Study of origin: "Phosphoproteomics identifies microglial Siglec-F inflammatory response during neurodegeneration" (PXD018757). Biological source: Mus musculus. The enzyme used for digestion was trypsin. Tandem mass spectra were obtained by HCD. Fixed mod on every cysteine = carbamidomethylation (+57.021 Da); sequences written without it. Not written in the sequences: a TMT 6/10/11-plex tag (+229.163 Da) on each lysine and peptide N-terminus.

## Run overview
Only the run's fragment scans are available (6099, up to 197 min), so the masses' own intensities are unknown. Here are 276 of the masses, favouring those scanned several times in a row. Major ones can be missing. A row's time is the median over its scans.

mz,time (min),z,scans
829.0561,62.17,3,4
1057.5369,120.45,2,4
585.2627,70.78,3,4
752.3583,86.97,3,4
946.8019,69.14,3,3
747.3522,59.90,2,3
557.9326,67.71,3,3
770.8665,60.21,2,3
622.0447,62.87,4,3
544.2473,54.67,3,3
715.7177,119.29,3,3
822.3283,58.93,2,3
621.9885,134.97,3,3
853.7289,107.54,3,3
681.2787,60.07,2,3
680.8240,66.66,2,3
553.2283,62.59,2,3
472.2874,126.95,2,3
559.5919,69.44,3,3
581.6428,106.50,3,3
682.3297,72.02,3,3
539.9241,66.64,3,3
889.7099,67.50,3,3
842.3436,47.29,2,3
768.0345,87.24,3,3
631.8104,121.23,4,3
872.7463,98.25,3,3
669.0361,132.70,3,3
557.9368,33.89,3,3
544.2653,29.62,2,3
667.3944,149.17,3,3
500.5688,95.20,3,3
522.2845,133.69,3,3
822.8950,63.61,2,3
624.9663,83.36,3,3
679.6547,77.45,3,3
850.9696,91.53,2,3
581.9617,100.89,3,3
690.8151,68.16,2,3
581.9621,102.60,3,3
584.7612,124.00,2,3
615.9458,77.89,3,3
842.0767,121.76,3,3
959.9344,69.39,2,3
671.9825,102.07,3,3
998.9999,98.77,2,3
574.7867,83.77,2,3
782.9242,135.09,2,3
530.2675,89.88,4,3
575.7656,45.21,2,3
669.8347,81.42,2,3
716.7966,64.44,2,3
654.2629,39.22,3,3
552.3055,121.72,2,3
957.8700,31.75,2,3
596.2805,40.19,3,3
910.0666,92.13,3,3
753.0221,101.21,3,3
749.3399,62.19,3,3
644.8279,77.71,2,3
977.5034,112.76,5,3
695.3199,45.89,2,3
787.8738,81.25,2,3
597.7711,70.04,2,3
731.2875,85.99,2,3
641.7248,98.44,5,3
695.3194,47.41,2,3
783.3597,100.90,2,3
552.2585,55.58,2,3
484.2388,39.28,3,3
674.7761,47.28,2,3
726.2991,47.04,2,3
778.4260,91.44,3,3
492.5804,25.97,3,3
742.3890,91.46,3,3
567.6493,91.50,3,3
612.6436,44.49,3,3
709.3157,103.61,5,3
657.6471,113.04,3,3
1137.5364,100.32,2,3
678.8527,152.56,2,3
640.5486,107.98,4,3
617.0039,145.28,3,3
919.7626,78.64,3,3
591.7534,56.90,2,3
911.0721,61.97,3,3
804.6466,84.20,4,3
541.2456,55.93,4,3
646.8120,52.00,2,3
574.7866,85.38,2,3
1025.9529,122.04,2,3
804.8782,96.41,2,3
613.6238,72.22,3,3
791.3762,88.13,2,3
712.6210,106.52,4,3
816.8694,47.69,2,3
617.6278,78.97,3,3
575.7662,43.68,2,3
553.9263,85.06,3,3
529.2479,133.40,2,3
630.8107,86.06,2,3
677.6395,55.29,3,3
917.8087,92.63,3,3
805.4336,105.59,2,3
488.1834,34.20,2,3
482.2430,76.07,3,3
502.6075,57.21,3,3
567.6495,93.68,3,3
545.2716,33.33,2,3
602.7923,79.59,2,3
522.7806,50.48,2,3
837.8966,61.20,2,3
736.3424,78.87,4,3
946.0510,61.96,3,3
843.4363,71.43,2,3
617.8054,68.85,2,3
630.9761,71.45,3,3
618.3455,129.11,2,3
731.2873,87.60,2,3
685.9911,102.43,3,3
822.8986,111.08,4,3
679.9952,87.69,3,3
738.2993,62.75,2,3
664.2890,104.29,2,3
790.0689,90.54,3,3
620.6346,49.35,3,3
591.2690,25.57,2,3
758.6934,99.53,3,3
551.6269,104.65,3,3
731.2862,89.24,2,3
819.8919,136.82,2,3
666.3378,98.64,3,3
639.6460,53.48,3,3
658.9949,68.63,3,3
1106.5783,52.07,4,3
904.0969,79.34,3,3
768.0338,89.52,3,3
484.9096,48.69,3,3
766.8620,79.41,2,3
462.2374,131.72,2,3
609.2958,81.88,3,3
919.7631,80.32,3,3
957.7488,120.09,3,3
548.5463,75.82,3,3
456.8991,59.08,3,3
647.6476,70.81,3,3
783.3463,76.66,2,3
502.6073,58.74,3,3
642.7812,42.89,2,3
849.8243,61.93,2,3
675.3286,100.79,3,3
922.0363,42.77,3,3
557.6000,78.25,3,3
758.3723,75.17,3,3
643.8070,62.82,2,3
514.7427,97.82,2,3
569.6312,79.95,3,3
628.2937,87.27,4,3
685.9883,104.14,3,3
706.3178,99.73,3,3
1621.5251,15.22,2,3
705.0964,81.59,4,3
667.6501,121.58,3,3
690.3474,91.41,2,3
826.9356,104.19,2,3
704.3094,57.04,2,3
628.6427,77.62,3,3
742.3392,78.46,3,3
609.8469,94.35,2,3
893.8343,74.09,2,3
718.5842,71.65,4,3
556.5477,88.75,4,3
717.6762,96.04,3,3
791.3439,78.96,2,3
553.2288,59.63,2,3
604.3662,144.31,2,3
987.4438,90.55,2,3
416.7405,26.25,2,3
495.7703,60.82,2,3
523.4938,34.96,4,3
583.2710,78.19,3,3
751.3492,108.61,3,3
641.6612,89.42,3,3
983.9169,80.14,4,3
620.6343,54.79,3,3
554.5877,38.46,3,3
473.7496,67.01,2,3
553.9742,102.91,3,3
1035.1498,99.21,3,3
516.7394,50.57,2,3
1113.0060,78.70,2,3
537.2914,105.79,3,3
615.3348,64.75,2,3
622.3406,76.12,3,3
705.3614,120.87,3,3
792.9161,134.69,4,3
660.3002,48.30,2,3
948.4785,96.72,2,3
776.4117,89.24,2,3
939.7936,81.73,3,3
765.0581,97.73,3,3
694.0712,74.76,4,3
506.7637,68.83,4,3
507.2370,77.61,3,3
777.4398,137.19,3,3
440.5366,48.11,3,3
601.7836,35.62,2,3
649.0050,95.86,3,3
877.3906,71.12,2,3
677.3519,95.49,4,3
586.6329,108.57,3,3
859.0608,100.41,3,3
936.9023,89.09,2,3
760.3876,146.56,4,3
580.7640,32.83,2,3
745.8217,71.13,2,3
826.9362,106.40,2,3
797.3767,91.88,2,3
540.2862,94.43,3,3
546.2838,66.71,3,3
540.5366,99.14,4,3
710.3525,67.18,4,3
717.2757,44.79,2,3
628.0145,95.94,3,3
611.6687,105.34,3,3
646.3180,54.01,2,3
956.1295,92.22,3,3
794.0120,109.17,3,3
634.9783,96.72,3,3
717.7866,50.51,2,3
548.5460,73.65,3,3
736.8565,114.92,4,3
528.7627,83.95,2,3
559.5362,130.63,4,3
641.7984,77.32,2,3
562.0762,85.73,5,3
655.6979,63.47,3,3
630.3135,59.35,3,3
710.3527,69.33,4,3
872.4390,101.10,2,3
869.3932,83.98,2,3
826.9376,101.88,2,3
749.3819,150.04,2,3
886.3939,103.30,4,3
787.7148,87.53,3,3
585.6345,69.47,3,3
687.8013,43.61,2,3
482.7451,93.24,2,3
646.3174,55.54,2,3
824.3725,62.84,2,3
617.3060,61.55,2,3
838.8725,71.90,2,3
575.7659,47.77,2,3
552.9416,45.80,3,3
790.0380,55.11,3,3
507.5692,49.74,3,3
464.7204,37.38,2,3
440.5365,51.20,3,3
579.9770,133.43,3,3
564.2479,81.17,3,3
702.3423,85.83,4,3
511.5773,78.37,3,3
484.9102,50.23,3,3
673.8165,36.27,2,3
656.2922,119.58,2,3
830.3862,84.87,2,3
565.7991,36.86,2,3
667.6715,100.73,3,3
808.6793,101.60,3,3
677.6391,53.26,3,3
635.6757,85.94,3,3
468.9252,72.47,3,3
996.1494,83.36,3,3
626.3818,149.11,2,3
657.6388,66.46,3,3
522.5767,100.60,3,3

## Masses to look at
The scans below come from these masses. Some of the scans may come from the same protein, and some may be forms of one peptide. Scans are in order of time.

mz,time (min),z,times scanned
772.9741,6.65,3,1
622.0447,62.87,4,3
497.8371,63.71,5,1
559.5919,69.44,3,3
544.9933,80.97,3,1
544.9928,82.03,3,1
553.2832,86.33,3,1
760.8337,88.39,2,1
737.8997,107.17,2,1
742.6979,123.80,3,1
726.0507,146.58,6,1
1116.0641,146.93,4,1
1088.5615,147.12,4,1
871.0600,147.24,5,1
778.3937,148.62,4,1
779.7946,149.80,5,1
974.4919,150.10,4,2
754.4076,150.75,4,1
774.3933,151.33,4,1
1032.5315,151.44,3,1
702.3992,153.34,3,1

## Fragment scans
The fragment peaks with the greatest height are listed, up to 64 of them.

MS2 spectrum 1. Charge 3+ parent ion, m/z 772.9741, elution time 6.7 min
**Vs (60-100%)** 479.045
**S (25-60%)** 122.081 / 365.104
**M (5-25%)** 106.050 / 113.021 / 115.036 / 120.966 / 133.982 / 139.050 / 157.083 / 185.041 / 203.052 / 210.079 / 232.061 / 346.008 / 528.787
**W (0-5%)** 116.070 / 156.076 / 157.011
Fragment matches: none made
Top hit: unidentified

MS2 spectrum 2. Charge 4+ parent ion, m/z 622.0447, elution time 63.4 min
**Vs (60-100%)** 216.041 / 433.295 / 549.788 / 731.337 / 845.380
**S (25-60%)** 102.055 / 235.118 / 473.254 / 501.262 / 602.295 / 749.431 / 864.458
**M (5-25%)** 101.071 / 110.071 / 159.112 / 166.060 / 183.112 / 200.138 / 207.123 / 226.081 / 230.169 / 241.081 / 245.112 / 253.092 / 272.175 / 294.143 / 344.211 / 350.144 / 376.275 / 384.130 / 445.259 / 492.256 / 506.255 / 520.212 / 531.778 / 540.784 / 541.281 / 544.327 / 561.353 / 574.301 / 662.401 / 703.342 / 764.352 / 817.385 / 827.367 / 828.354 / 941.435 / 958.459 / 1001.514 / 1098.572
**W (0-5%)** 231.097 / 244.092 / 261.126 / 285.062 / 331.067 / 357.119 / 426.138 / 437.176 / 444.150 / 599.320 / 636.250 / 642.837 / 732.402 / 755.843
Fragment matches: 376.275 [y1]; 433.295 [y2]; 561.353 [y3]; 662.401 [y4]; 749.431 [y5]; 864.458 [y6]; 1001.514 [y7]; 501.262 [y7++]; 1098.572 [y8]; 549.788 [y8++]; 599.320 [y9++]; 642.837 [y10++]; 764.352 [y11++]; 344.211 [b1]; 473.254 [b2]; 602.295 [b3]; 731.337 [b4]; 845.380 [b5]; 958.459 [b6]; 544.327 [y3-NH3]; 732.402 [y5-NH3]; 492.256 [y7-H2O++]; 540.784 [y8-H2O++]; 755.843 [y11-NH3++]; 827.367 [b5-H2O]; 828.354 [b5-NH3]; 941.435 [b6-NH3]; 445.259 [a2]; 574.301 [a3]; 703.342 [a4]; 817.385 [a5]; 207.123 [internal PH-CO]; 226.081 [internal EN-H2O]; 235.118 [internal PH]; 244.092 [internal EN]; 253.092 [internal HD]; 331.067 [internal Y[+79.9663]S]; 350.144 [internal PHD]; 357.119 [internal IY[+79.9663]]; 426.138 [internal IY[+79.9663]S-H2O]; 437.176 [internal PHDS]; 444.150 [internal IY[+79.9663]S]; 101.071 [Imm-Q]; 102.055 [Imm-E]; 110.071 [Imm-H]; 216.041 [Imm-Y(ph)]; 230.169 [whole tag]; 541.281 [y8-H2O++ 13C]
Top hit: NEEENIY[+79.9663]SVPHDSTQGK (very strong, 98%)
Protein: Rho GTPase-activating protein 35 (Arhgap35, Q91YM2)

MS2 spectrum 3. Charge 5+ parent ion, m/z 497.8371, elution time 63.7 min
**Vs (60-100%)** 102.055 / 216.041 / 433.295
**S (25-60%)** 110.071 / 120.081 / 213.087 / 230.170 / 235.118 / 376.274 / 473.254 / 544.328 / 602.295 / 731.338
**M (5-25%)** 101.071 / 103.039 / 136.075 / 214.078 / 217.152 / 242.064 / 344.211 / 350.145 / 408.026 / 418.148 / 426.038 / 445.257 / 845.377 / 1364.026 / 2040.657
Fragment matches: 376.274 [y1]; 433.295 [y2]; 217.152 [y2++]; 344.211 [b1]; 473.254 [b2]; 602.295 [b3]; 731.338 [b4]; 845.377 [b5]; 544.328 [y3-NH3]; 445.257 [a2]; 235.118 [internal PH]; 350.145 [internal PHD]; 101.071 [Imm-Q]; 102.055 [Imm-E]; 110.071 [Imm-H]; 136.075 [Imm-Y]; 216.041 [Imm-Y(ph)]; 230.170 [whole tag]
Top hit: NEEENIY[+79.9663]SVPHDSTQGK (very weak, 35%); else NEEENIYSVPHDS[+79.9663]TQGK (very weak, 25%); else NEEENIYS[+79.9663]VPHDSTQGK (very weak, 20%); else NEEENIYSVPHDST[+79.9663]QGK (very weak, 10%)
Protein: Rho GTPase-activating protein 35 (Arhgap35, Q91YM2)

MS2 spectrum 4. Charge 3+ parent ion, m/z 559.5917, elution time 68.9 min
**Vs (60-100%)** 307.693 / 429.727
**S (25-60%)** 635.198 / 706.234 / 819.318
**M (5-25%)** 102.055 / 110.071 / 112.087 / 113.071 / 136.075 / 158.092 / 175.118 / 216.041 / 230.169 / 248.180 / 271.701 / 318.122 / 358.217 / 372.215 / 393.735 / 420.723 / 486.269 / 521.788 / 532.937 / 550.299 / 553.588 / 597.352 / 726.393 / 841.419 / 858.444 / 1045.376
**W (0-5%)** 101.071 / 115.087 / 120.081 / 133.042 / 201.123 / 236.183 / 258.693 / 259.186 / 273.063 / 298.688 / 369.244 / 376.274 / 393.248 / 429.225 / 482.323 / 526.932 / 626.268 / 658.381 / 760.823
Fragment matches: 175.118 [y1]; 635.198 [y4]; 706.234 [y5]; 819.318 [y6]; 307.693 [b3++]; 372.215 [b4++]; 858.444 [b5]; 429.727 [b5++]; 486.269 [b6++]; 521.788 [b7++]; 550.299 [b8++]; 158.092 [y1-NH3]; 318.122 [y2-NH3]; 1045.376 [y8-H2O]; 482.323 [b2-NH3]; 597.352 [b3-NH3]; 298.688 [b3-H2O++]; 726.393 [b4-NH3]; 841.419 [b5-NH3]; 420.723 [b5-H2O++]; 526.932 [prec-H3PO4+++]; 553.588 [prec-H2O+++]; 102.055 [Imm-E]; 112.087 [Imm-R-NH3]; 133.042 [Imm-C(cam)]; 136.075 [Imm-Y]; 216.041 [Imm-Y(ph)]; 230.169 [whole tag]
Top hit: RLDEDLAGY[+79.9663]CR (very strong, 99%)
Protein: 2',3'-cyclic-nucleotide 3'-phosphodiesterase (Cnp, P16330)

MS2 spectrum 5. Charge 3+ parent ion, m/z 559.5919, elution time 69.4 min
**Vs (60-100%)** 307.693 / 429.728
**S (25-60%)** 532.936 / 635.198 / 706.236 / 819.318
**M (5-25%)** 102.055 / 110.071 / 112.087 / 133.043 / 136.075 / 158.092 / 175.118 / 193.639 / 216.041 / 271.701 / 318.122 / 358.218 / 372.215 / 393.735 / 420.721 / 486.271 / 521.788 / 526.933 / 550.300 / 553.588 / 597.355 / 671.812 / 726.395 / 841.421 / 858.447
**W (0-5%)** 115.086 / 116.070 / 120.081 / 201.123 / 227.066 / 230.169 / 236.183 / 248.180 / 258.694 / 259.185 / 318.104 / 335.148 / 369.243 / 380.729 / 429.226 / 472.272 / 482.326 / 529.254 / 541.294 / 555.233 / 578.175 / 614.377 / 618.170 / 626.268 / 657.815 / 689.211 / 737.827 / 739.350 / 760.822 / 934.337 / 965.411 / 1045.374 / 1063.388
Same precursor as scan 4. Recurring here: scan 4's b5++, b6++, b7++, b8++, y1, y4, y5 and y6.
Fragment matches: 175.118 [y1]; 335.148 [y2]; 578.175 [y3]; 635.198 [y4]; 318.104 [y4++]; 706.236 [y5]; 819.318 [y6]; 934.337 [y7]; 1063.388 [y8]; 193.639 [b1++]; 614.377 [b3]; 307.693 [b3++]; 372.215 [b4++]; 858.447 [b5]; 429.728 [b5++]; 486.271 [b6++]; 521.788 [b7++]; 550.300 [b8++]; 671.812 [b9++]; 158.092 [y1-NH3]; 318.122 [y2-NH3]; 618.170 [y4-NH3]; 689.211 [y5-NH3]; 1045.374 [y8-H2O]; 482.326 [b2-NH3]; 597.355 [b3-NH3]; 726.395 [b4-NH3]; 841.421 [b5-NH3]; 420.721 [b5-H2O++]; 541.294 [b8-H2O++]; 526.933 [prec-H3PO4+++]; 553.588 [prec-H2O+++]; 102.055 [Imm-E]; 112.087 [Imm-R-NH3]; 133.043 [Imm-C(cam)]; 136.075 [Imm-Y]; 216.041 [Imm-Y(ph)]; 230.169 [whole tag]
Top hit: RLDEDLAGY[+79.9663]CR (very strong, 99%)
Protein: 2',3'-cyclic-nucleotide 3'-phosphodiesterase (Cnp, P16330)

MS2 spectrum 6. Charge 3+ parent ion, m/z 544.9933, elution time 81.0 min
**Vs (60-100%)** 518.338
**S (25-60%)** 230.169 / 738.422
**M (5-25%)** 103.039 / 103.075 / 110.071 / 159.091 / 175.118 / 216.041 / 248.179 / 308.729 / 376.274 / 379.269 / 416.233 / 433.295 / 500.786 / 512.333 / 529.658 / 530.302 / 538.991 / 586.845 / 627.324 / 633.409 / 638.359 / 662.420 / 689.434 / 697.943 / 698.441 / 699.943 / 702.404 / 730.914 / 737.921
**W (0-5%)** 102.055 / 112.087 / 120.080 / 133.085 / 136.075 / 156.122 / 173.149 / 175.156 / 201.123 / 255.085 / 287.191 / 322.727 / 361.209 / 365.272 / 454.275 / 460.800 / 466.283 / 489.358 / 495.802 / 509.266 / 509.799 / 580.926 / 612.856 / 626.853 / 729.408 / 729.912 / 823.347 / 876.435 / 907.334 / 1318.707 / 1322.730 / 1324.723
Fragment matches: 376.274 [y1]; 433.295 [y2]; 633.409 [y4]; 876.435 [y5]; 287.191 [b1]; 322.727 [b2++]; 379.269 [b3++]; 500.786 [b4++]; 512.333 [prec-H3PO4+++]; 538.991 [prec-H2O+++]; 136.075 [Imm-Y]; 216.041 [Imm-Y(ph)]; 230.169 [whole tag]
Top hit: GKLY[+79.9663]SLGK (strong, 90%)
Protein: 2',3'-cyclic-nucleotide 3'-phosphodiesterase (Cnp, P16330)

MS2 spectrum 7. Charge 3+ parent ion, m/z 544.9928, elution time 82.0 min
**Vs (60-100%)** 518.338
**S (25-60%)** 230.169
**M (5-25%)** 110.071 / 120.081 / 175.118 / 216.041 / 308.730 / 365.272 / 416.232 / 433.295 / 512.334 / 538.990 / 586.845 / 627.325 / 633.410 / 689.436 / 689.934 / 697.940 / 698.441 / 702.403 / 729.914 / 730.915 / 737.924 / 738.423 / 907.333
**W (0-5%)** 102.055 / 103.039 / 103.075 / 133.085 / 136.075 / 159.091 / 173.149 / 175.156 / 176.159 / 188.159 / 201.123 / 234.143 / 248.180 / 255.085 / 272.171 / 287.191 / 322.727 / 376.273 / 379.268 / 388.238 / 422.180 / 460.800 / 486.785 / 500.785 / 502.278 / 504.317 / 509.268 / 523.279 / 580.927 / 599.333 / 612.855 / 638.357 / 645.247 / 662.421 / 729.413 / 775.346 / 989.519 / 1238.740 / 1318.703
Same precursor as scan 6. Shared peaks include that scan's b1, b2++, b3++, b4++, y1, y2 and y4.
Fragment matches: 376.273 [y1]; 433.295 [y2]; 633.410 [y4]; 989.519 [y6]; 287.191 [b1]; 322.727 [b2++]; 379.268 [b3++]; 500.785 [b4++]; 512.334 [prec-H3PO4+++]; 538.990 [prec-H2O+++]; 136.075 [Imm-Y]; 216.041 [Imm-Y(ph)]; 230.169 [whole tag]
Top hit: GKLY[+79.9663]SLGK (strong, 90%)
Protein: 2',3'-cyclic-nucleotide 3'-phosphodiesterase (Cnp, P16330)

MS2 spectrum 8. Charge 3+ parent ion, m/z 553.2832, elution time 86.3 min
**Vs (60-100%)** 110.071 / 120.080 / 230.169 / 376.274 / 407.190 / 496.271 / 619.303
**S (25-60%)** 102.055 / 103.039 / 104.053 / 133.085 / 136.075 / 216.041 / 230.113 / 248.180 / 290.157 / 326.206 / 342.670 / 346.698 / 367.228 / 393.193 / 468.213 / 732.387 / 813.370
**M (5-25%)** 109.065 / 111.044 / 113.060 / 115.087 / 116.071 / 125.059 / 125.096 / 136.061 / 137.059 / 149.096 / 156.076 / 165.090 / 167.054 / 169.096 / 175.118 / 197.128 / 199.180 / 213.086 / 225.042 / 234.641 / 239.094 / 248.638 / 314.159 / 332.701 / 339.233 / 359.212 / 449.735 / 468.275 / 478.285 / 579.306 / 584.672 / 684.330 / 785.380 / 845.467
Fragment matches: 376.274 [y1]; 619.303 [y2]; 732.387 [y3]; 845.467 [y4]; 359.212 [b1]; 496.271 [b2]; 248.638 [b2++]; 314.159 [b3++]; 684.330 [b4]; 342.670 [b4++]; 813.370 [b5]; 407.190 [b5++]; 468.275 [a2]; 785.380 [a5]; 102.055 [Imm-E]; 104.053 [Imm-M]; 110.071 [Imm-H]; 136.075 [Imm-Y]; 216.041 [Imm-Y(ph)]; 230.169 [whole tag]
Top hit: EHMGEILY[+79.9663]K (very strong, 99%)
Protein: V-type proton ATPase catalytic subunit A (Atp6v1a, P50516)

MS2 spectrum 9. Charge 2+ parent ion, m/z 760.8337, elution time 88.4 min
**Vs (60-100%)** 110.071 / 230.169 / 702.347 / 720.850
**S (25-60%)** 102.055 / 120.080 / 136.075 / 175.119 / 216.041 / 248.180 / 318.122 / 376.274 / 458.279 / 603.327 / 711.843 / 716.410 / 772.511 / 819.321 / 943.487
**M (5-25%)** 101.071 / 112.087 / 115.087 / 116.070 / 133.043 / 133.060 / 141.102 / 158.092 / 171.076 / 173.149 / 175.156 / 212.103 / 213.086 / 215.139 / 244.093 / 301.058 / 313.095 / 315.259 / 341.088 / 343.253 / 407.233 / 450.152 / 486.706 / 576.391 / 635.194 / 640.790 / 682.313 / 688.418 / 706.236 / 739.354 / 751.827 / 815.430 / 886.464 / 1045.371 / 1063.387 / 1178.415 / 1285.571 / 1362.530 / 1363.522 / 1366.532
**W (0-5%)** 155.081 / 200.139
Relative to scan 4, this peptide measures about 156.10 Da lighter. Recurring here: scan 4's y1, y4, y5 and y6. Moved by the same mass: scan 4's b5 to 702.347 (b4 here).
Fragment matches: 175.119 [y1]; 635.194 [y4]; 706.236 [y5]; 819.321 [y6]; 1063.387 [y8]; 1178.415 [y9]; 343.253 [b1]; 458.279 [b2]; 702.347 [b4]; 815.430 [b5]; 886.464 [b6]; 943.487 [b7]; 158.092 [y1-NH3]; 318.122 [y2-NH3]; 1045.371 [y8-H2O]; 315.259 [a1]; 711.843 [prec-H3PO4++]; 751.827 [prec-H2O++]; 102.055 [Imm-E]; 112.087 [Imm-R-NH3]; 133.043 [Imm-C(cam)]; 136.075 [Imm-Y]; 216.041 [Imm-Y(ph)]; 230.169 [whole tag]
Top hit: LDEDLAGY[+79.9663]CR (very strong, 99%)
Protein: 2',3'-cyclic-nucleotide 3'-phosphodiesterase (Cnp, P16330)

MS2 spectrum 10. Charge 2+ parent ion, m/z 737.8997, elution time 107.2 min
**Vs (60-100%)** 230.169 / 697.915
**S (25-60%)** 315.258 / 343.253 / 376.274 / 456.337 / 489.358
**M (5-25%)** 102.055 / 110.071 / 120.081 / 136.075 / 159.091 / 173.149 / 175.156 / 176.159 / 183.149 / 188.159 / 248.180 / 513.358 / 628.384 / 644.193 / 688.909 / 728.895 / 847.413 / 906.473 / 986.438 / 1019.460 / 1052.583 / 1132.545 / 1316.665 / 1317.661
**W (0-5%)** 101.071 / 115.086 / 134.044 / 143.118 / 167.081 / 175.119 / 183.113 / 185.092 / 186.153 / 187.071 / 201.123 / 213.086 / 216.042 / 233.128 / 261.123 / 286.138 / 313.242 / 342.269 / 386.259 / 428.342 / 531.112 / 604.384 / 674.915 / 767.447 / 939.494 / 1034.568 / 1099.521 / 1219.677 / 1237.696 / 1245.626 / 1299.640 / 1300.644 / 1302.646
Fragment matches: 376.274 [y1]; 489.358 [y2]; 604.384 [y3]; 847.413 [y4]; 1019.460 [y6]; 1132.545 [y7]; 343.253 [b1]; 456.337 [b2]; 513.358 [b3]; 628.384 [b4]; 986.438 [b6]; 1099.521 [b7]; 315.258 [a1]; 428.342 [a2]; 688.909 [prec-H3PO4++]; 728.895 [prec-H2O++]; 286.138 [internal LGD]; 531.112 [internal GDY[+79.9663]D]; 136.075 [Imm-Y]; 216.042 [Imm-Y(ph)]; 230.169 [whole tag]
Top hit: ILGDY[+79.9663]DIK (very strong, 99%)
Protein: Synapsin-2 (Syn2, Q64332)

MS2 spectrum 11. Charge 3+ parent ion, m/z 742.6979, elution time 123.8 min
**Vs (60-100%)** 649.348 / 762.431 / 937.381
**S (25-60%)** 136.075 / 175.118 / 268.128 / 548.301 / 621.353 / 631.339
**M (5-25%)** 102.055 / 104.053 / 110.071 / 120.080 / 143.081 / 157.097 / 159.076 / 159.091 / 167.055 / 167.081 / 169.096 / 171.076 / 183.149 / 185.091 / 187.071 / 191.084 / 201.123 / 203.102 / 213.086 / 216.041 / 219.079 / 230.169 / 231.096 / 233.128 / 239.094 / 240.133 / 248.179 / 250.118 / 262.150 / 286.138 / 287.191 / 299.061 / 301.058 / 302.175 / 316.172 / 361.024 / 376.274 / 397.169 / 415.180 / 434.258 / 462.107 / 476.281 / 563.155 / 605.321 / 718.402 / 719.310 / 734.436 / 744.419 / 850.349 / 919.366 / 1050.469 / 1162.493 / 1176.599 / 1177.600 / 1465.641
Fragment matches: 175.118 [y1]; 262.150 [y2]; 476.281 [y4]; 719.310 [y5]; 850.349 [y6]; 937.381 [y7]; 1050.469 [y8]; 287.191 [b1]; 434.258 [b2]; 548.301 [b3]; 649.348 [b4]; 762.431 [b5]; 1176.599 [b9]; 919.366 [y7-H2O]; 631.339 [b4-H2O]; 744.419 [b5-H2O]; 621.353 [a4]; 734.436 [a5]; 157.097 [internal PS-CO]; 167.081 [internal PS-H2O]; 185.091 [internal PS]; 191.084 [internal SM-CO]; 201.123 [internal IS]; 203.102 [internal TE-CO]; 213.086 [internal TE-H2O]; 219.079 [internal SM]; 231.096 [internal TE]; 268.128 [internal PST-H2O]; 286.138 [internal PST]; 415.180 [internal PSTE]; 462.107 [internal SMY[+79.9663]]; 563.155 [internal SMY[+79.9663]T]; 102.055 [Imm-E]; 104.053 [Imm-M]; 120.080 [Imm-F]; 136.075 [Imm-Y]; 216.041 [Imm-Y(ph)]; 230.169 [whole tag]; 1177.600 [b9 13C]
Top hit: GFNTLPSTEISMY[+79.9663]TLSR (strong, 90%)
Protein: Voltage-dependent calcium channel gamma-2 subunit (Cacng2, O88602)

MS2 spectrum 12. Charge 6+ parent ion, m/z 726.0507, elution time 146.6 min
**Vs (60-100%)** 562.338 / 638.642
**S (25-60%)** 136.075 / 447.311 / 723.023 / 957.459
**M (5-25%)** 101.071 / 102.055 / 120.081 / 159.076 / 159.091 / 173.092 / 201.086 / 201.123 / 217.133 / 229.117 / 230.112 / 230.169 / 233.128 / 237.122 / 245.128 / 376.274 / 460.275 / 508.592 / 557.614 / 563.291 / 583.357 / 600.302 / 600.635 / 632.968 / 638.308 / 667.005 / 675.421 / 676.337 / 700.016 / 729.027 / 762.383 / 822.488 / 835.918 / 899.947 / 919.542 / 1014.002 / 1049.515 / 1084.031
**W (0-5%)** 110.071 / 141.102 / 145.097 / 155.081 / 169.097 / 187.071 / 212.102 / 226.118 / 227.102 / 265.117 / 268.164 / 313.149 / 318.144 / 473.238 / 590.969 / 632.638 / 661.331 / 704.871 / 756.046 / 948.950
Fragment matches: 376.274 [y1]; 447.311 [y2]; 562.338 [y3]; 675.421 [y4]; 822.488 [y5]; 919.542 [y6]; 460.275 [y6++]; 583.357 [b6++]; 704.871 [b7++]; 762.383 [b8++]; 508.592 [b8+++]; 835.918 [b9++]; 557.614 [b9+++]; 899.947 [b10++]; 600.302 [b10+++]; 957.459 [b11++]; 638.642 [b11+++]; 1014.002 [b12++]; 676.337 [b12+++]; 1049.515 [b13++]; 700.016 [b13+++]; 729.027 [b14+++]; 948.950 [b11-NH3++]; 1084.031 [b14-H2O++]; 145.097 [internal AT-CO]; 155.081 [internal AT-H2O]; 159.076 [internal AS]; 173.092 [internal AT]; 187.071 [internal DA]; 201.086 [internal AE]; 201.123 [internal VE-CO]; 212.102 [internal TQ-H2O]; 217.133 [internal PF-CO]; 227.102 [internal EP]; 229.117 [internal VE]; 230.112 [internal TQ]; 237.122 [internal TY-CO]; 245.128 [internal PF]; 265.117 [internal TY]; 473.238 [internal PFID]; 101.071 [Imm-Q]; 102.055 [Imm-E]; 110.071 [Imm-H]; 120.081 [Imm-F]; 136.075 [Imm-Y]; 230.169 [whole tag]; 600.635 [b10+++ 13C]
Top hit: VKVENHY[+79.9663]DFQDIASVVALTQTYATAEPFIDAK (strong, 90%)
Protein: Synapsin-2 (Syn2, Q64332)

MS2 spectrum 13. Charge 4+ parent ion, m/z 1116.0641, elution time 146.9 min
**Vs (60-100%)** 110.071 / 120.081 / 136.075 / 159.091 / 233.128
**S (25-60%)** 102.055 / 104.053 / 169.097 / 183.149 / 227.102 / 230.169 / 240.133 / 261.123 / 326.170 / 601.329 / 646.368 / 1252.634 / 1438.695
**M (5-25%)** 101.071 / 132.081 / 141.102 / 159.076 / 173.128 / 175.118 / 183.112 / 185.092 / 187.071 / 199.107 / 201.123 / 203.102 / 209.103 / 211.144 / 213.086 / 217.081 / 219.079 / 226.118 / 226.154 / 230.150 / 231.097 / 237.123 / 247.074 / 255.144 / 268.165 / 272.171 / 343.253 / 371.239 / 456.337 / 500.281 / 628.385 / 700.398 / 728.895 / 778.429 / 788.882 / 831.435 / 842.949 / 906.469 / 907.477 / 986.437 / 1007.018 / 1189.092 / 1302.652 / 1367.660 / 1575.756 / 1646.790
Against scan 10, the neutral mass is about 2986.44 Da heavier. Shared peaks include scan 10's b1, b2, b4 and b6.
Fragment matches: 175.118 [y1]; 646.368 [y5]; 1252.634 [y11]; 1367.660 [y12]; 1438.695 [y13]; 1575.756 [y14]; 1646.790 [y15]; 343.253 [b1]; 456.337 [b2]; 628.385 [b4]; 986.437 [b6]; 728.895 [b8++]; 778.429 [b9++]; 842.949 [b10++]; 1007.018 [b13++]; 101.071 [Imm-Q]; 102.055 [Imm-E]; 104.053 [Imm-M]; 110.071 [Imm-H]; 120.081 [Imm-F]; 136.075 [Imm-Y]; 230.169 [whole tag]
Top hit: ILGDY[+79.9663]DIKVEQAEFSELNLVAHADGTYAVDMQVLR (strong, 90%)
Protein: Synapsin-2 (Syn2, Q64332)

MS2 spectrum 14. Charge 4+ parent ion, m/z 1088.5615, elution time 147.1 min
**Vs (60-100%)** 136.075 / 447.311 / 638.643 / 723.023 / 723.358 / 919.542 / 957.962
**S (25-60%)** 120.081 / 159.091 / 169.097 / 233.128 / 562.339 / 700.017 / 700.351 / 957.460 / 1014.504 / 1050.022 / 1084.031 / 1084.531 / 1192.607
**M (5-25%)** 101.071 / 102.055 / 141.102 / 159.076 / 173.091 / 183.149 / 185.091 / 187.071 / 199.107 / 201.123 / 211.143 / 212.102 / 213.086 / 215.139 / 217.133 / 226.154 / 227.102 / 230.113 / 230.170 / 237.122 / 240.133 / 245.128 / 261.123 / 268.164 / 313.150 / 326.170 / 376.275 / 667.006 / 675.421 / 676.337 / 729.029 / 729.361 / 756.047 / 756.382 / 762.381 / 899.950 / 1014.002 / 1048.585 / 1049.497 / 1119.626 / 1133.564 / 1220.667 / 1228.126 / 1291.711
The same neutral mass as scan 12, at another charge. Recurring here: that scan's b12+++, b13+++, b14+++, y1, y2, y3, y4 and y6.
Fragment matches: 376.275 [y1]; 447.311 [y2]; 562.339 [y3]; 675.421 [y4]; 919.542 [y6]; 1048.585 [y7]; 1119.626 [y8]; 1220.667 [y9]; 1291.711 [y10]; 762.381 [b8++]; 899.950 [b10++]; 957.460 [b11++]; 638.643 [b11+++]; 1014.002 [b12++]; 676.337 [b12+++]; 700.017 [b13+++]; 729.029 [b14+++]; 1084.031 [b14-H2O++]; 1084.531 [b14-NH3++]; 1133.564 [b15-H2O++]; 159.076 [internal AS]; 173.091 [internal AT]; 187.071 [internal DA]; 199.107 [internal EP-CO]; 212.102 [internal TQ-H2O]; 215.139 [internal LT]; 217.133 [internal PF-CO]; 227.102 [internal EP]; 230.113 [internal TQ]; 245.128 [internal PF]; 101.071 [Imm-Q]; 102.055 [Imm-E]; 120.081 [Imm-F]; 136.075 [Imm-Y]; 230.170 [whole tag]; 700.351 [b13+++ 13C]; 729.361 [b14+++ 13C]; 957.962 [b11++ 13C]; 1014.504 [b12++ 13C]
Top hit: VKVENHY[+79.9663]DFQDIASVVALTQTYATAEPFIDAK (strong, 90%)
Protein: Synapsin-2 (Syn2, Q64332)

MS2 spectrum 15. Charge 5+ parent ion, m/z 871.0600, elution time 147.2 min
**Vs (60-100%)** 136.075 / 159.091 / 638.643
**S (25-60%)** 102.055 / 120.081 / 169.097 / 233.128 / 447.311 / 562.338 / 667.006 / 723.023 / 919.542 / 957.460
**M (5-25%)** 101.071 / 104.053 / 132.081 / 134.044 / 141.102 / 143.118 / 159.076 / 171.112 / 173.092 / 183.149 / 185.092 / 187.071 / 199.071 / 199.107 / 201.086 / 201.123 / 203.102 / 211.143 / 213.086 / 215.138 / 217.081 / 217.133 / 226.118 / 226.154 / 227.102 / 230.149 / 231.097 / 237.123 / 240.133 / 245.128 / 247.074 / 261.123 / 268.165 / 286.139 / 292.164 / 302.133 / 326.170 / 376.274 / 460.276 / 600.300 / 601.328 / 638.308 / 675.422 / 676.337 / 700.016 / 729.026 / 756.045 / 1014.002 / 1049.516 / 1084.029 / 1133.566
Same neutral mass as scan 12, at another charge. Recurring here: that scan's b13+++, b14+++, y1, y2, y3, y4, y6 and y6++.
Fragment matches: 376.274 [y1]; 447.311 [y2]; 562.338 [y3]; 675.422 [y4]; 919.542 [y6]; 460.276 [y6++]; 600.300 [b10+++]; 957.460 [b11++]; 638.643 [b11+++]; 1014.002 [b12++]; 676.337 [b12+++]; 1049.516 [b13++]; 700.016 [b13+++]; 729.026 [b14+++]; 1084.029 [b14-H2O++]; 1133.566 [b15-H2O++]; 302.133 [internal TAE]; 101.071 [Imm-Q]; 102.055 [Imm-E]; 120.081 [Imm-F]; 136.075 [Imm-Y]
Top hit: VKVENHY[+79.9663]DFQDIASVVALTQTYATAEPFIDAK (strong, 90%)
Protein: Synapsin-2 (Syn2, Q64332)

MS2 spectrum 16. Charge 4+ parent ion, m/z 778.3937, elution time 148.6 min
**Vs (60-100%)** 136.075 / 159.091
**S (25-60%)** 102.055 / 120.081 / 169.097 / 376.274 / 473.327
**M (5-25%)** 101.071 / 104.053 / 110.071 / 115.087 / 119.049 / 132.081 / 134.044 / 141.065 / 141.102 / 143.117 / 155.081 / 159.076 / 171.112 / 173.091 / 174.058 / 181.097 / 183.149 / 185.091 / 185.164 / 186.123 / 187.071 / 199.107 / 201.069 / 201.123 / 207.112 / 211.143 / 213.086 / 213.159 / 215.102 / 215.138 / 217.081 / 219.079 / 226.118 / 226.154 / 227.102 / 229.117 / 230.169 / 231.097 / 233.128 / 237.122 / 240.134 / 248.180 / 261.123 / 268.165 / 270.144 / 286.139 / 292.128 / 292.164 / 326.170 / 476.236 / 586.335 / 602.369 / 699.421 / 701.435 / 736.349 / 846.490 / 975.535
Fragment matches: 376.274 [y1]; 473.327 [y2]; 602.369 [y3]; 701.435 [y4]; 586.335 [b3]; 699.421 [b4]; 846.490 [b5]; 975.535 [b6]; 326.170 [internal VEP]; 101.071 [Imm-Q]; 102.055 [Imm-E]; 104.053 [Imm-M]; 120.081 [Imm-F]; 136.075 [Imm-Y]; 230.169 [whole tag]
Top hit: LDQLFEM[+15.9949]ADQYQY[+79.9663]QVVLVEPK (weak, 50%); else LDQLFEM[+15.9949]ADQY[+79.9663]QYQVVLVEPK (weak, 40%)
Protein: 2',3'-cyclic-nucleotide 3'-phosphodiesterase (Cnp, P16330)

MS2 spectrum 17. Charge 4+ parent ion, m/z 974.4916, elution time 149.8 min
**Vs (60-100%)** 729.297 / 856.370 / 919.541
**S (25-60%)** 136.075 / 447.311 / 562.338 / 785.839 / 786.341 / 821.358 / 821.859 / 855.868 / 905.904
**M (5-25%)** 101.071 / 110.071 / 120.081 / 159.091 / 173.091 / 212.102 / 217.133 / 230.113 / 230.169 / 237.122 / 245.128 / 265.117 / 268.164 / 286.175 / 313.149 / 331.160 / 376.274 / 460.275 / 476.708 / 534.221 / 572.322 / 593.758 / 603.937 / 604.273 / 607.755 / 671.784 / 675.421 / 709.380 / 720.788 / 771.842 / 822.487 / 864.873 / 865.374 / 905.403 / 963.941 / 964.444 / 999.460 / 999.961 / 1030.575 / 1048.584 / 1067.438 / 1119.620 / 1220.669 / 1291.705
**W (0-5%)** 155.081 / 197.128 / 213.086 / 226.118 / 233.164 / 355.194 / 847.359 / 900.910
Relative to scan 14, this peptide measures about 456.28 Da lighter. Shared peaks include that scan's y2, y3, y4, y6, y7, y8, y9 and y10.
Fragment matches: 376.274 [y1]; 447.311 [y2]; 562.338 [y3]; 675.421 [y4]; 822.487 [y5]; 919.541 [y6]; 460.275 [y6++]; 1048.584 [y7]; 1119.620 [y8]; 1220.669 [y9]; 1291.705 [y10]; 572.322 [b3]; 709.380 [b4]; 355.194 [b4++]; 476.708 [b5++]; 1067.438 [b6]; 534.221 [b6++]; 607.755 [b7++]; 671.784 [b8++]; 729.297 [b9++]; 785.839 [b10++]; 821.358 [b11++]; 864.873 [b12++]; 963.941 [b14++]; 999.460 [b15++]; 1030.575 [y7-H2O]; 720.788 [b9-NH3++]; 855.868 [b12-H2O++]; 905.403 [b13-H2O++]; 155.081 [internal AT-H2O]; 173.091 [internal AT]; 212.102 [internal TQ-H2O]; 217.133 [internal PF-CO]; 230.113 [internal TQ]; 237.122 [internal TY-CO]; 245.128 [internal PF]; 265.117 [internal TY]; 268.164 [internal SVV-H2O]; 286.175 [internal SVV]; 313.149 [internal TQT-H2O]; 331.160 [internal TQT]; 101.071 [Imm-Q]; 110.071 [Imm-H]; 120.081 [Imm-F]; 136.075 [Imm-Y]; 230.169 [whole tag]; 786.341 [b10++ 13C]; 821.859 [b11++ 13C]; 856.370 [b12-H2O++ 13C]; 865.374 [b12++ 13C]; 905.904 [b13-H2O++ 13C]; 964.444 [b14++ 13C]; 999.961 [b15++ 13C]
Top hit: VENHY[+79.9663]DFQDIASVVALTQTYATAEPFIDAK (strong, 90%)
Protein: Synapsin-2 (Syn2, Q64332)

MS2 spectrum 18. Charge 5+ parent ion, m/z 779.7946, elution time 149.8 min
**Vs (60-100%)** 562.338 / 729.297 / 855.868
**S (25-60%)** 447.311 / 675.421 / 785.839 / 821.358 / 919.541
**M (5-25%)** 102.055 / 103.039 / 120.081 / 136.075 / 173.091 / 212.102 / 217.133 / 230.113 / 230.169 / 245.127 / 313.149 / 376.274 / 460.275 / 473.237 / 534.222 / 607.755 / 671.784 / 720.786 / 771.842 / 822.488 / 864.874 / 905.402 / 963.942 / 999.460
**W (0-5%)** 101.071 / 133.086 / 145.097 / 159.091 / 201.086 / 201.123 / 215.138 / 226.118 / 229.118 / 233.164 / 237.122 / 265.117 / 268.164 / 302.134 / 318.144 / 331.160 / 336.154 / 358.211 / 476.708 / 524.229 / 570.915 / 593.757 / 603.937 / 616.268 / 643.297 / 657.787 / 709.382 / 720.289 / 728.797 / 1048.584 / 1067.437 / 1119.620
Same neutral mass as scan 17, at another charge and at about the same time. The peaks in common include scan 17's y2, y3, y4, y5, y6, y6++, y7 and y8.
Fragment matches: 376.274 [y1]; 447.311 [y2]; 562.338 [y3]; 675.421 [y4]; 822.488 [y5]; 919.541 [y6]; 460.275 [y6++]; 1048.584 [y7]; 1119.620 [y8]; 709.382 [b4]; 476.708 [b5++]; 1067.437 [b6]; 534.222 [b6++]; 607.755 [b7++]; 671.784 [b8++]; 729.297 [b9++]; 785.839 [b10++]; 821.358 [b11++]; 864.874 [b12++]; 963.942 [b14++]; 999.460 [b15++]; 720.289 [b9-H2O++]; 720.786 [b9-NH3++]; 855.868 [b12-H2O++]; 905.402 [b13-H2O++]; 145.097 [internal AT-CO]; 173.091 [internal AT]; 201.086 [internal AE]; 201.123 [internal DI-CO]; 212.102 [internal TQ-H2O]; 215.138 [internal LT]; 217.133 [internal PF-CO]; 229.118 [internal DI]; 230.113 [internal TQ]; 237.122 [internal TY-CO]; 245.127 [internal PF]; 265.117 [internal TY]; 302.134 [internal TAE]; 313.149 [internal TQT-H2O]; 318.144 [internal TYA-H2O]; 331.160 [internal TQT]; 336.154 [internal TYA]; 358.211 [internal PFI]; 473.237 [internal PFID]; 101.071 [Imm-Q]; 102.055 [Imm-E]; 120.081 [Imm-F]; 136.075 [Imm-Y]; 230.169 [whole tag]
Top hit: VENHY[+79.9663]DFQDIASVVALTQTYATAEPFIDAK (strong, 90%)
Protein: Synapsin-2 (Syn2, Q64332)

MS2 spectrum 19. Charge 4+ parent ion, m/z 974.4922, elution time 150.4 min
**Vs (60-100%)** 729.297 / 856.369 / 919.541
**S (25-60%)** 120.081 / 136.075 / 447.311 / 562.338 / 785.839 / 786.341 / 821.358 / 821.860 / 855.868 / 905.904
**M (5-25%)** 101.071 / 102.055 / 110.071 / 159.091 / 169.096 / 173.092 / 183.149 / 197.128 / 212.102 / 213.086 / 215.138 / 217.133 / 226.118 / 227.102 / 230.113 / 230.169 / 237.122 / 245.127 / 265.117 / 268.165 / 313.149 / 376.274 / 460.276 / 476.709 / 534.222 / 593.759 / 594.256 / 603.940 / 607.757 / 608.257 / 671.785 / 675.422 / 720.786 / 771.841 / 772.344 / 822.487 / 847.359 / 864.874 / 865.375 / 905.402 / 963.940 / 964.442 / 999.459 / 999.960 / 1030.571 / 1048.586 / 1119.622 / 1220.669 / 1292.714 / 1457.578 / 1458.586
The same precursor as scan 17. The peaks in common include scan 17's y3, y4, y5, y6, y6++, y7, y8 and y9.
Fragment matches: 376.274 [y1]; 447.311 [y2]; 562.338 [y3]; 675.422 [y4]; 822.487 [y5]; 919.541 [y6]; 460.276 [y6++]; 1048.586 [y7]; 1119.622 [y8]; 1220.669 [y9]; 476.709 [b5++]; 534.222 [b6++]; 607.757 [b7++]; 671.785 [b8++]; 1457.578 [b9]; 729.297 [b9++]; 785.839 [b10++]; 821.358 [b11++]; 864.874 [b12++]; 963.940 [b14++]; 999.459 [b15++]; 1030.571 [y7-H2O]; 720.786 [b9-NH3++]; 855.868 [b12-H2O++]; 905.402 [b13-H2O++]; 173.092 [internal AT]; 197.128 [internal LT-H2O]; 212.102 [internal TQ-H2O]; 215.138 [internal LT]; 217.133 [internal PF-CO]; 227.102 [internal EP]; 230.113 [internal TQ]; 237.122 [internal TY-CO]; 245.127 [internal PF]; 265.117 [internal TY]; 101.071 [Imm-Q]; 102.055 [Imm-E]; 110.071 [Imm-H]; 120.081 [Imm-F]; 136.075 [Imm-Y]; 230.169 [whole tag]; 608.257 [b7++ 13C]; 786.341 [b10++ 13C]; 821.860 [b11++ 13C]; 856.369 [b12-H2O++ 13C]; 865.375 [b12++ 13C]; 905.904 [b13-H2O++ 13C]; 964.442 [b14++ 13C]; 999.960 [b15++ 13C]; 1458.586 [b9 13C]
Top hit: VENHY[+79.9663]DFQDIASVVALTQTYATAEPFIDAK (strong, 90%)
Protein: Synapsin-2 (Syn2, Q64332)

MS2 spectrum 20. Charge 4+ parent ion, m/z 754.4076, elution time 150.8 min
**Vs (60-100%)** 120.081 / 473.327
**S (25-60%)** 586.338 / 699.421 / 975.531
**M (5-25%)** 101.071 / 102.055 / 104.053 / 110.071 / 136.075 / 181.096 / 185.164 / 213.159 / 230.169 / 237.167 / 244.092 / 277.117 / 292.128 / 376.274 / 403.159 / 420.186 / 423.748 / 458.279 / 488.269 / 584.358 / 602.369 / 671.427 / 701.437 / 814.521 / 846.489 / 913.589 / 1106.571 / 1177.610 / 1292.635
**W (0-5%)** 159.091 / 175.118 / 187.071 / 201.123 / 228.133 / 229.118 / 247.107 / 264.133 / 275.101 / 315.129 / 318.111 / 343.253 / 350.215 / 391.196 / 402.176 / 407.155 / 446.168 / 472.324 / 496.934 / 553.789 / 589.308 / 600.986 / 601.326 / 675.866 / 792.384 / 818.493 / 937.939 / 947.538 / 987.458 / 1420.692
Fragment matches: 376.274 [y1]; 473.327 [y2]; 237.167 [y2++]; 602.369 [y3]; 701.437 [y4]; 814.521 [y5]; 913.589 [y6]; 343.253 [b1]; 458.279 [b2]; 586.338 [b3]; 699.421 [b4]; 846.489 [b5]; 975.531 [b6]; 1106.571 [b7]; 1177.610 [b8]; 1292.635 [b9]; 1420.692 [b10]; 584.358 [y3-H2O]; 671.427 [a4]; 818.493 [a5]; 947.538 [a6]; 185.164 [internal VL-CO]; 187.071 [internal AD]; 201.123 [internal VE-CO]; 213.159 [internal VL]; 228.133 [internal QV]; 229.118 [internal VE]; 244.092 [internal DQ]; 264.133 [internal QY-CO]; 277.117 [internal FE]; 292.128 [internal QY]; 315.129 [internal ADQ]; 318.111 [internal MAD]; 391.196 [internal YQV]; 407.155 [internal DQY]; 420.186 [internal QYQ]; 446.168 [internal MADQ]; 101.071 [Imm-Q]; 102.055 [Imm-E]; 104.053 [Imm-M]; 120.081 [Imm-F]; 136.075 [Imm-Y]; 230.169 [whole tag]
Top hit: LDQLFEMADQYQYQVVLVEPK (strong, 90%)
Protein: 2',3'-cyclic-nucleotide 3'-phosphodiesterase (Cnp, P16330)

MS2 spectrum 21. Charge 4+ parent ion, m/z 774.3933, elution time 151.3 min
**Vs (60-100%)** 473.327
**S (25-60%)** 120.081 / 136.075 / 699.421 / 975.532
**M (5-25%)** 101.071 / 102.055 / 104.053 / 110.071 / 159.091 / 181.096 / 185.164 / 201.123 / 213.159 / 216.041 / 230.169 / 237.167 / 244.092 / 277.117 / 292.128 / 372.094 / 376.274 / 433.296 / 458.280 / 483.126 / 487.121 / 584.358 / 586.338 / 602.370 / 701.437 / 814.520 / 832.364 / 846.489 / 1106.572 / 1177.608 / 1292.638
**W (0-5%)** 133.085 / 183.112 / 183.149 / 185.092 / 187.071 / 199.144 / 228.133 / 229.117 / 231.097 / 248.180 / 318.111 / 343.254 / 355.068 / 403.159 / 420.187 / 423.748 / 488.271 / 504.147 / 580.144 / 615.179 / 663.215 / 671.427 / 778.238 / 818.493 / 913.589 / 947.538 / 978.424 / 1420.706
Relative to scan 20, this peptide measures about 79.94 Da heavier. Shared peaks include scan 20's b10, y1, y2, y2++, y3, y4, y5 and y6.
Fragment matches: 376.274 [y1]; 473.327 [y2]; 237.167 [y2++]; 602.370 [y3]; 701.437 [y4]; 814.520 [y5]; 913.589 [y6]; 343.254 [b1]; 458.280 [b2]; 586.338 [b3]; 699.421 [b4]; 846.489 [b5]; 975.532 [b6]; 1106.572 [b7]; 1177.608 [b8]; 1292.638 [b9]; 1420.706 [b10]; 584.358 [y3-H2O]; 671.427 [a4]; 818.493 [a5]; 947.538 [a6]; 185.164 [internal VL-CO]; 187.071 [internal AD]; 199.144 [internal VV]; 201.123 [internal VE-CO]; 213.159 [internal VL]; 228.133 [internal QV]; 229.117 [internal VE]; 244.092 [internal DQ]; 277.117 [internal FE]; 292.128 [internal QY]; 318.111 [internal MAD]; 372.094 [internal QY[+79.9663]]; 420.187 [internal QYQ]; 487.121 [internal DQY[+79.9663]]; 615.179 [internal DQY[+79.9663]Q]; 663.215 [internal QY[+79.9663]QY]; 101.071 [Imm-Q]; 102.055 [Imm-E]; 104.053 [Imm-M]; 120.081 [Imm-F]; 136.075 [Imm-Y]; 216.041 [Imm-Y(ph)]; 230.169 [whole tag]
Top hit: LDQLFEMADQY[+79.9663]QYQVVLVEPK (strong, 90%); else LDQLFEMADQYQY[+79.9663]QVVLVEPK (very weak, 10%)
Protein: 2',3'-cyclic-nucleotide 3'-phosphodiesterase (Cnp, P16330)

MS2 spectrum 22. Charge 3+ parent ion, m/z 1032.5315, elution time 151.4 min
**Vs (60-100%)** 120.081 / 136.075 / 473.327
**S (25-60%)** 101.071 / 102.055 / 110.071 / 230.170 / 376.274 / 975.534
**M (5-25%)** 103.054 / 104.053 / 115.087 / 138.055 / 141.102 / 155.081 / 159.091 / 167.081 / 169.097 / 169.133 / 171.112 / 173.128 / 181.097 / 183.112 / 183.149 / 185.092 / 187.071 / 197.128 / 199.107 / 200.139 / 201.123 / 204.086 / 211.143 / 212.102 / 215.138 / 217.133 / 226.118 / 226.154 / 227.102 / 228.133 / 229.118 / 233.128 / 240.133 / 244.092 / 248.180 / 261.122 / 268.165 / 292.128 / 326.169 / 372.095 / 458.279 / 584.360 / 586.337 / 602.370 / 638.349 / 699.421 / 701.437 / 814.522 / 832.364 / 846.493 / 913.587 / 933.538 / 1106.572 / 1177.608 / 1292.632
Fragment matches: 376.274 [y1]; 473.327 [y2]; 602.370 [y3]; 701.437 [y4]; 814.522 [y5]; 913.587 [y6]; 458.279 [b2]; 586.337 [b3]; 699.421 [b4]; 846.493 [b5]; 975.534 [b6]; 1106.572 [b7]; 1177.608 [b8]; 1292.632 [b9]; 584.360 [y3-H2O]; 187.071 [internal AD]; 199.107 [internal EP-CO]; 200.139 [internal QV-CO]; 201.123 [internal VE-CO]; 227.102 [internal EP]; 228.133 [internal QV]; 229.118 [internal VE]; 244.092 [internal DQ]; 292.128 [internal QY]; 326.169 [internal VEP]; 372.095 [internal QY[+79.9663]]; 101.071 [Imm-Q]; 102.055 [Imm-E]; 104.053 [Imm-M]; 120.081 [Imm-F]; 136.075 [Imm-Y]; 230.170 [whole tag]
Top hit: LDQLFEMADQY[+79.9663]QYQVVLVEPK with an M+1 precursor (moderate, 80%); else LDQLFEMADQYQY[+79.9663]QVVLVEPK with an M+1 precursor (very weak, 10%)
Protein: 2',3'-cyclic-nucleotide 3'-phosphodiesterase (Cnp, P16330)

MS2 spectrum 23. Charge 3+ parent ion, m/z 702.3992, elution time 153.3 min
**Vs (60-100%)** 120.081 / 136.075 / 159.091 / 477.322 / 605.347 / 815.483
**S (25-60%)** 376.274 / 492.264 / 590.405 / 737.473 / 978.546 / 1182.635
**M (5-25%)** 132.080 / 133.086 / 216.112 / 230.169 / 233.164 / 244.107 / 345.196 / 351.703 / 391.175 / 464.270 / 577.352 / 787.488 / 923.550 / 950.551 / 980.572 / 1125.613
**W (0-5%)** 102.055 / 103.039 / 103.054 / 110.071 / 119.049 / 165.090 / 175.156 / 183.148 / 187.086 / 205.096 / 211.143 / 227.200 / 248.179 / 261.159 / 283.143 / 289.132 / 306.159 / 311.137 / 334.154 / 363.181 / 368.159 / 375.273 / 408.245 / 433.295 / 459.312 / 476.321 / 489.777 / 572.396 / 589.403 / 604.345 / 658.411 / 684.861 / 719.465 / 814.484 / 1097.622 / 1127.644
Fragment matches: 376.274 [y1]; 477.322 [y2]; 590.405 [y3]; 737.473 [y4]; 923.550 [y5]; 980.572 [y6]; 1127.644 [y7]; 345.196 [b1]; 492.264 [b2]; 605.347 [b3]; 815.483 [b5]; 978.546 [b6]; 1125.613 [b7]; 1182.635 [b8]; 459.312 [y2-H2O]; 572.396 [y3-H2O]; 719.465 [y4-H2O]; 464.270 [a2]; 577.352 [a3]; 787.488 [a5]; 950.551 [a6]; 1097.622 [a7]; 183.148 [internal LP-CO]; 205.096 [internal FG]; 211.143 [internal LP]; 216.112 [internal GW-CO]; 233.164 [internal FL-CO]; 244.107 [internal GW]; 261.159 [internal FL]; 283.143 [internal YF-CO]; 306.159 [internal WF-CO]; 311.137 [internal YF]; 334.154 [internal WF]; 368.159 [internal YFG]; 391.175 [internal FGW]; 120.081 [Imm-F]; 136.075 [Imm-Y]; 159.091 [Imm-W]; 230.169 [whole tag]
Top hit: DFLPLYFGWFLTK (very strong, 99%)
Protein: 2',3'-cyclic-nucleotide 3'-phosphodiesterase (Cnp, P16330)

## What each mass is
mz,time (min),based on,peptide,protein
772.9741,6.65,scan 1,not assigned,-
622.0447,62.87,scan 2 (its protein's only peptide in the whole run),NEEENIY[+79.9663]SVPHDSTQGK,Arhgap35 (rests on one peptide)
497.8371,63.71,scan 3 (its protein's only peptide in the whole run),NEEENIY[+79.9663]SVPHDSTQGK (site uncertain),Arhgap35 (rests on one peptide)
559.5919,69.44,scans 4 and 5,RLDEDLAGY[+79.9663]CR,Cnp
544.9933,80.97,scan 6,GKLY[+79.9663]SLGK,Cnp
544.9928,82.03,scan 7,GKLY[+79.9663]SLGK,Cnp
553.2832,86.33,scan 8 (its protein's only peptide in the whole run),EHMGEILY[+79.9663]K,Atp6v1a (rests on one peptide)
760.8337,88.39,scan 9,LDEDLAGY[+79.9663]CR,Cnp
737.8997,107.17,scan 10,ILGDY[+79.9663]DIK,Syn2
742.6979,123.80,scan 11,GFNTLPSTEISMY[+79.9663]TLSR,Cacng2
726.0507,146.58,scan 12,VKVENHY[+79.9663]DFQDIASVVALTQTYATAEPFIDAK,Syn2
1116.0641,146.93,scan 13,ILGDY[+79.9663]DIKVEQAEFSELNLVAHADGTYAVDMQVLR,Syn2
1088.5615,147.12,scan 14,VKVENHY[+79.9663]DFQDIASVVALTQTYATAEPFIDAK,Syn2
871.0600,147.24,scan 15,VKVENHY[+79.9663]DFQDIASVVALTQTYATAEPFIDAK,Syn2
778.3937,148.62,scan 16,LDQLFEM[+15.9949]ADQYQY[+79.9663]QVVLVEPK (site uncertain),Cnp
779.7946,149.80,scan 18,VENHY[+79.9663]DFQDIASVVALTQTYATAEPFIDAK,Syn2
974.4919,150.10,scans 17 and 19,VENHY[+79.9663]DFQDIASVVALTQTYATAEPFIDAK,Syn2
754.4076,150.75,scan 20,LDQLFEMADQYQYQVVLVEPK,Cnp
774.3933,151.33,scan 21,LDQLFEMADQY[+79.9663]QYQVVLVEPK (site uncertain),Cnp
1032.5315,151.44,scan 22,LDQLFEMADQY[+79.9663]QYQVVLVEPK with an M+1 precursor (site uncertain),Cnp
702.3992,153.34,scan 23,DFLPLYFGWFLTK,Cnp

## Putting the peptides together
- Scans 4, 5, 6, 7, 9, 16, 20, 21, 22 and 23: 5 peptides of 2',3'-cyclic-nucleotide 3'-phosphodiesterase (Cnp, P16330). These scans cover residues 102-112, 130-150, 183-195 and 369-376 of its 420 residues.
- Scans 10, 12, 13, 14, 15, 17, 18 and 19: 4 peptides of Synapsin-2 (Syn2, Q64332). These scans cover residues 136-170 and 281-312 of its 586 residues.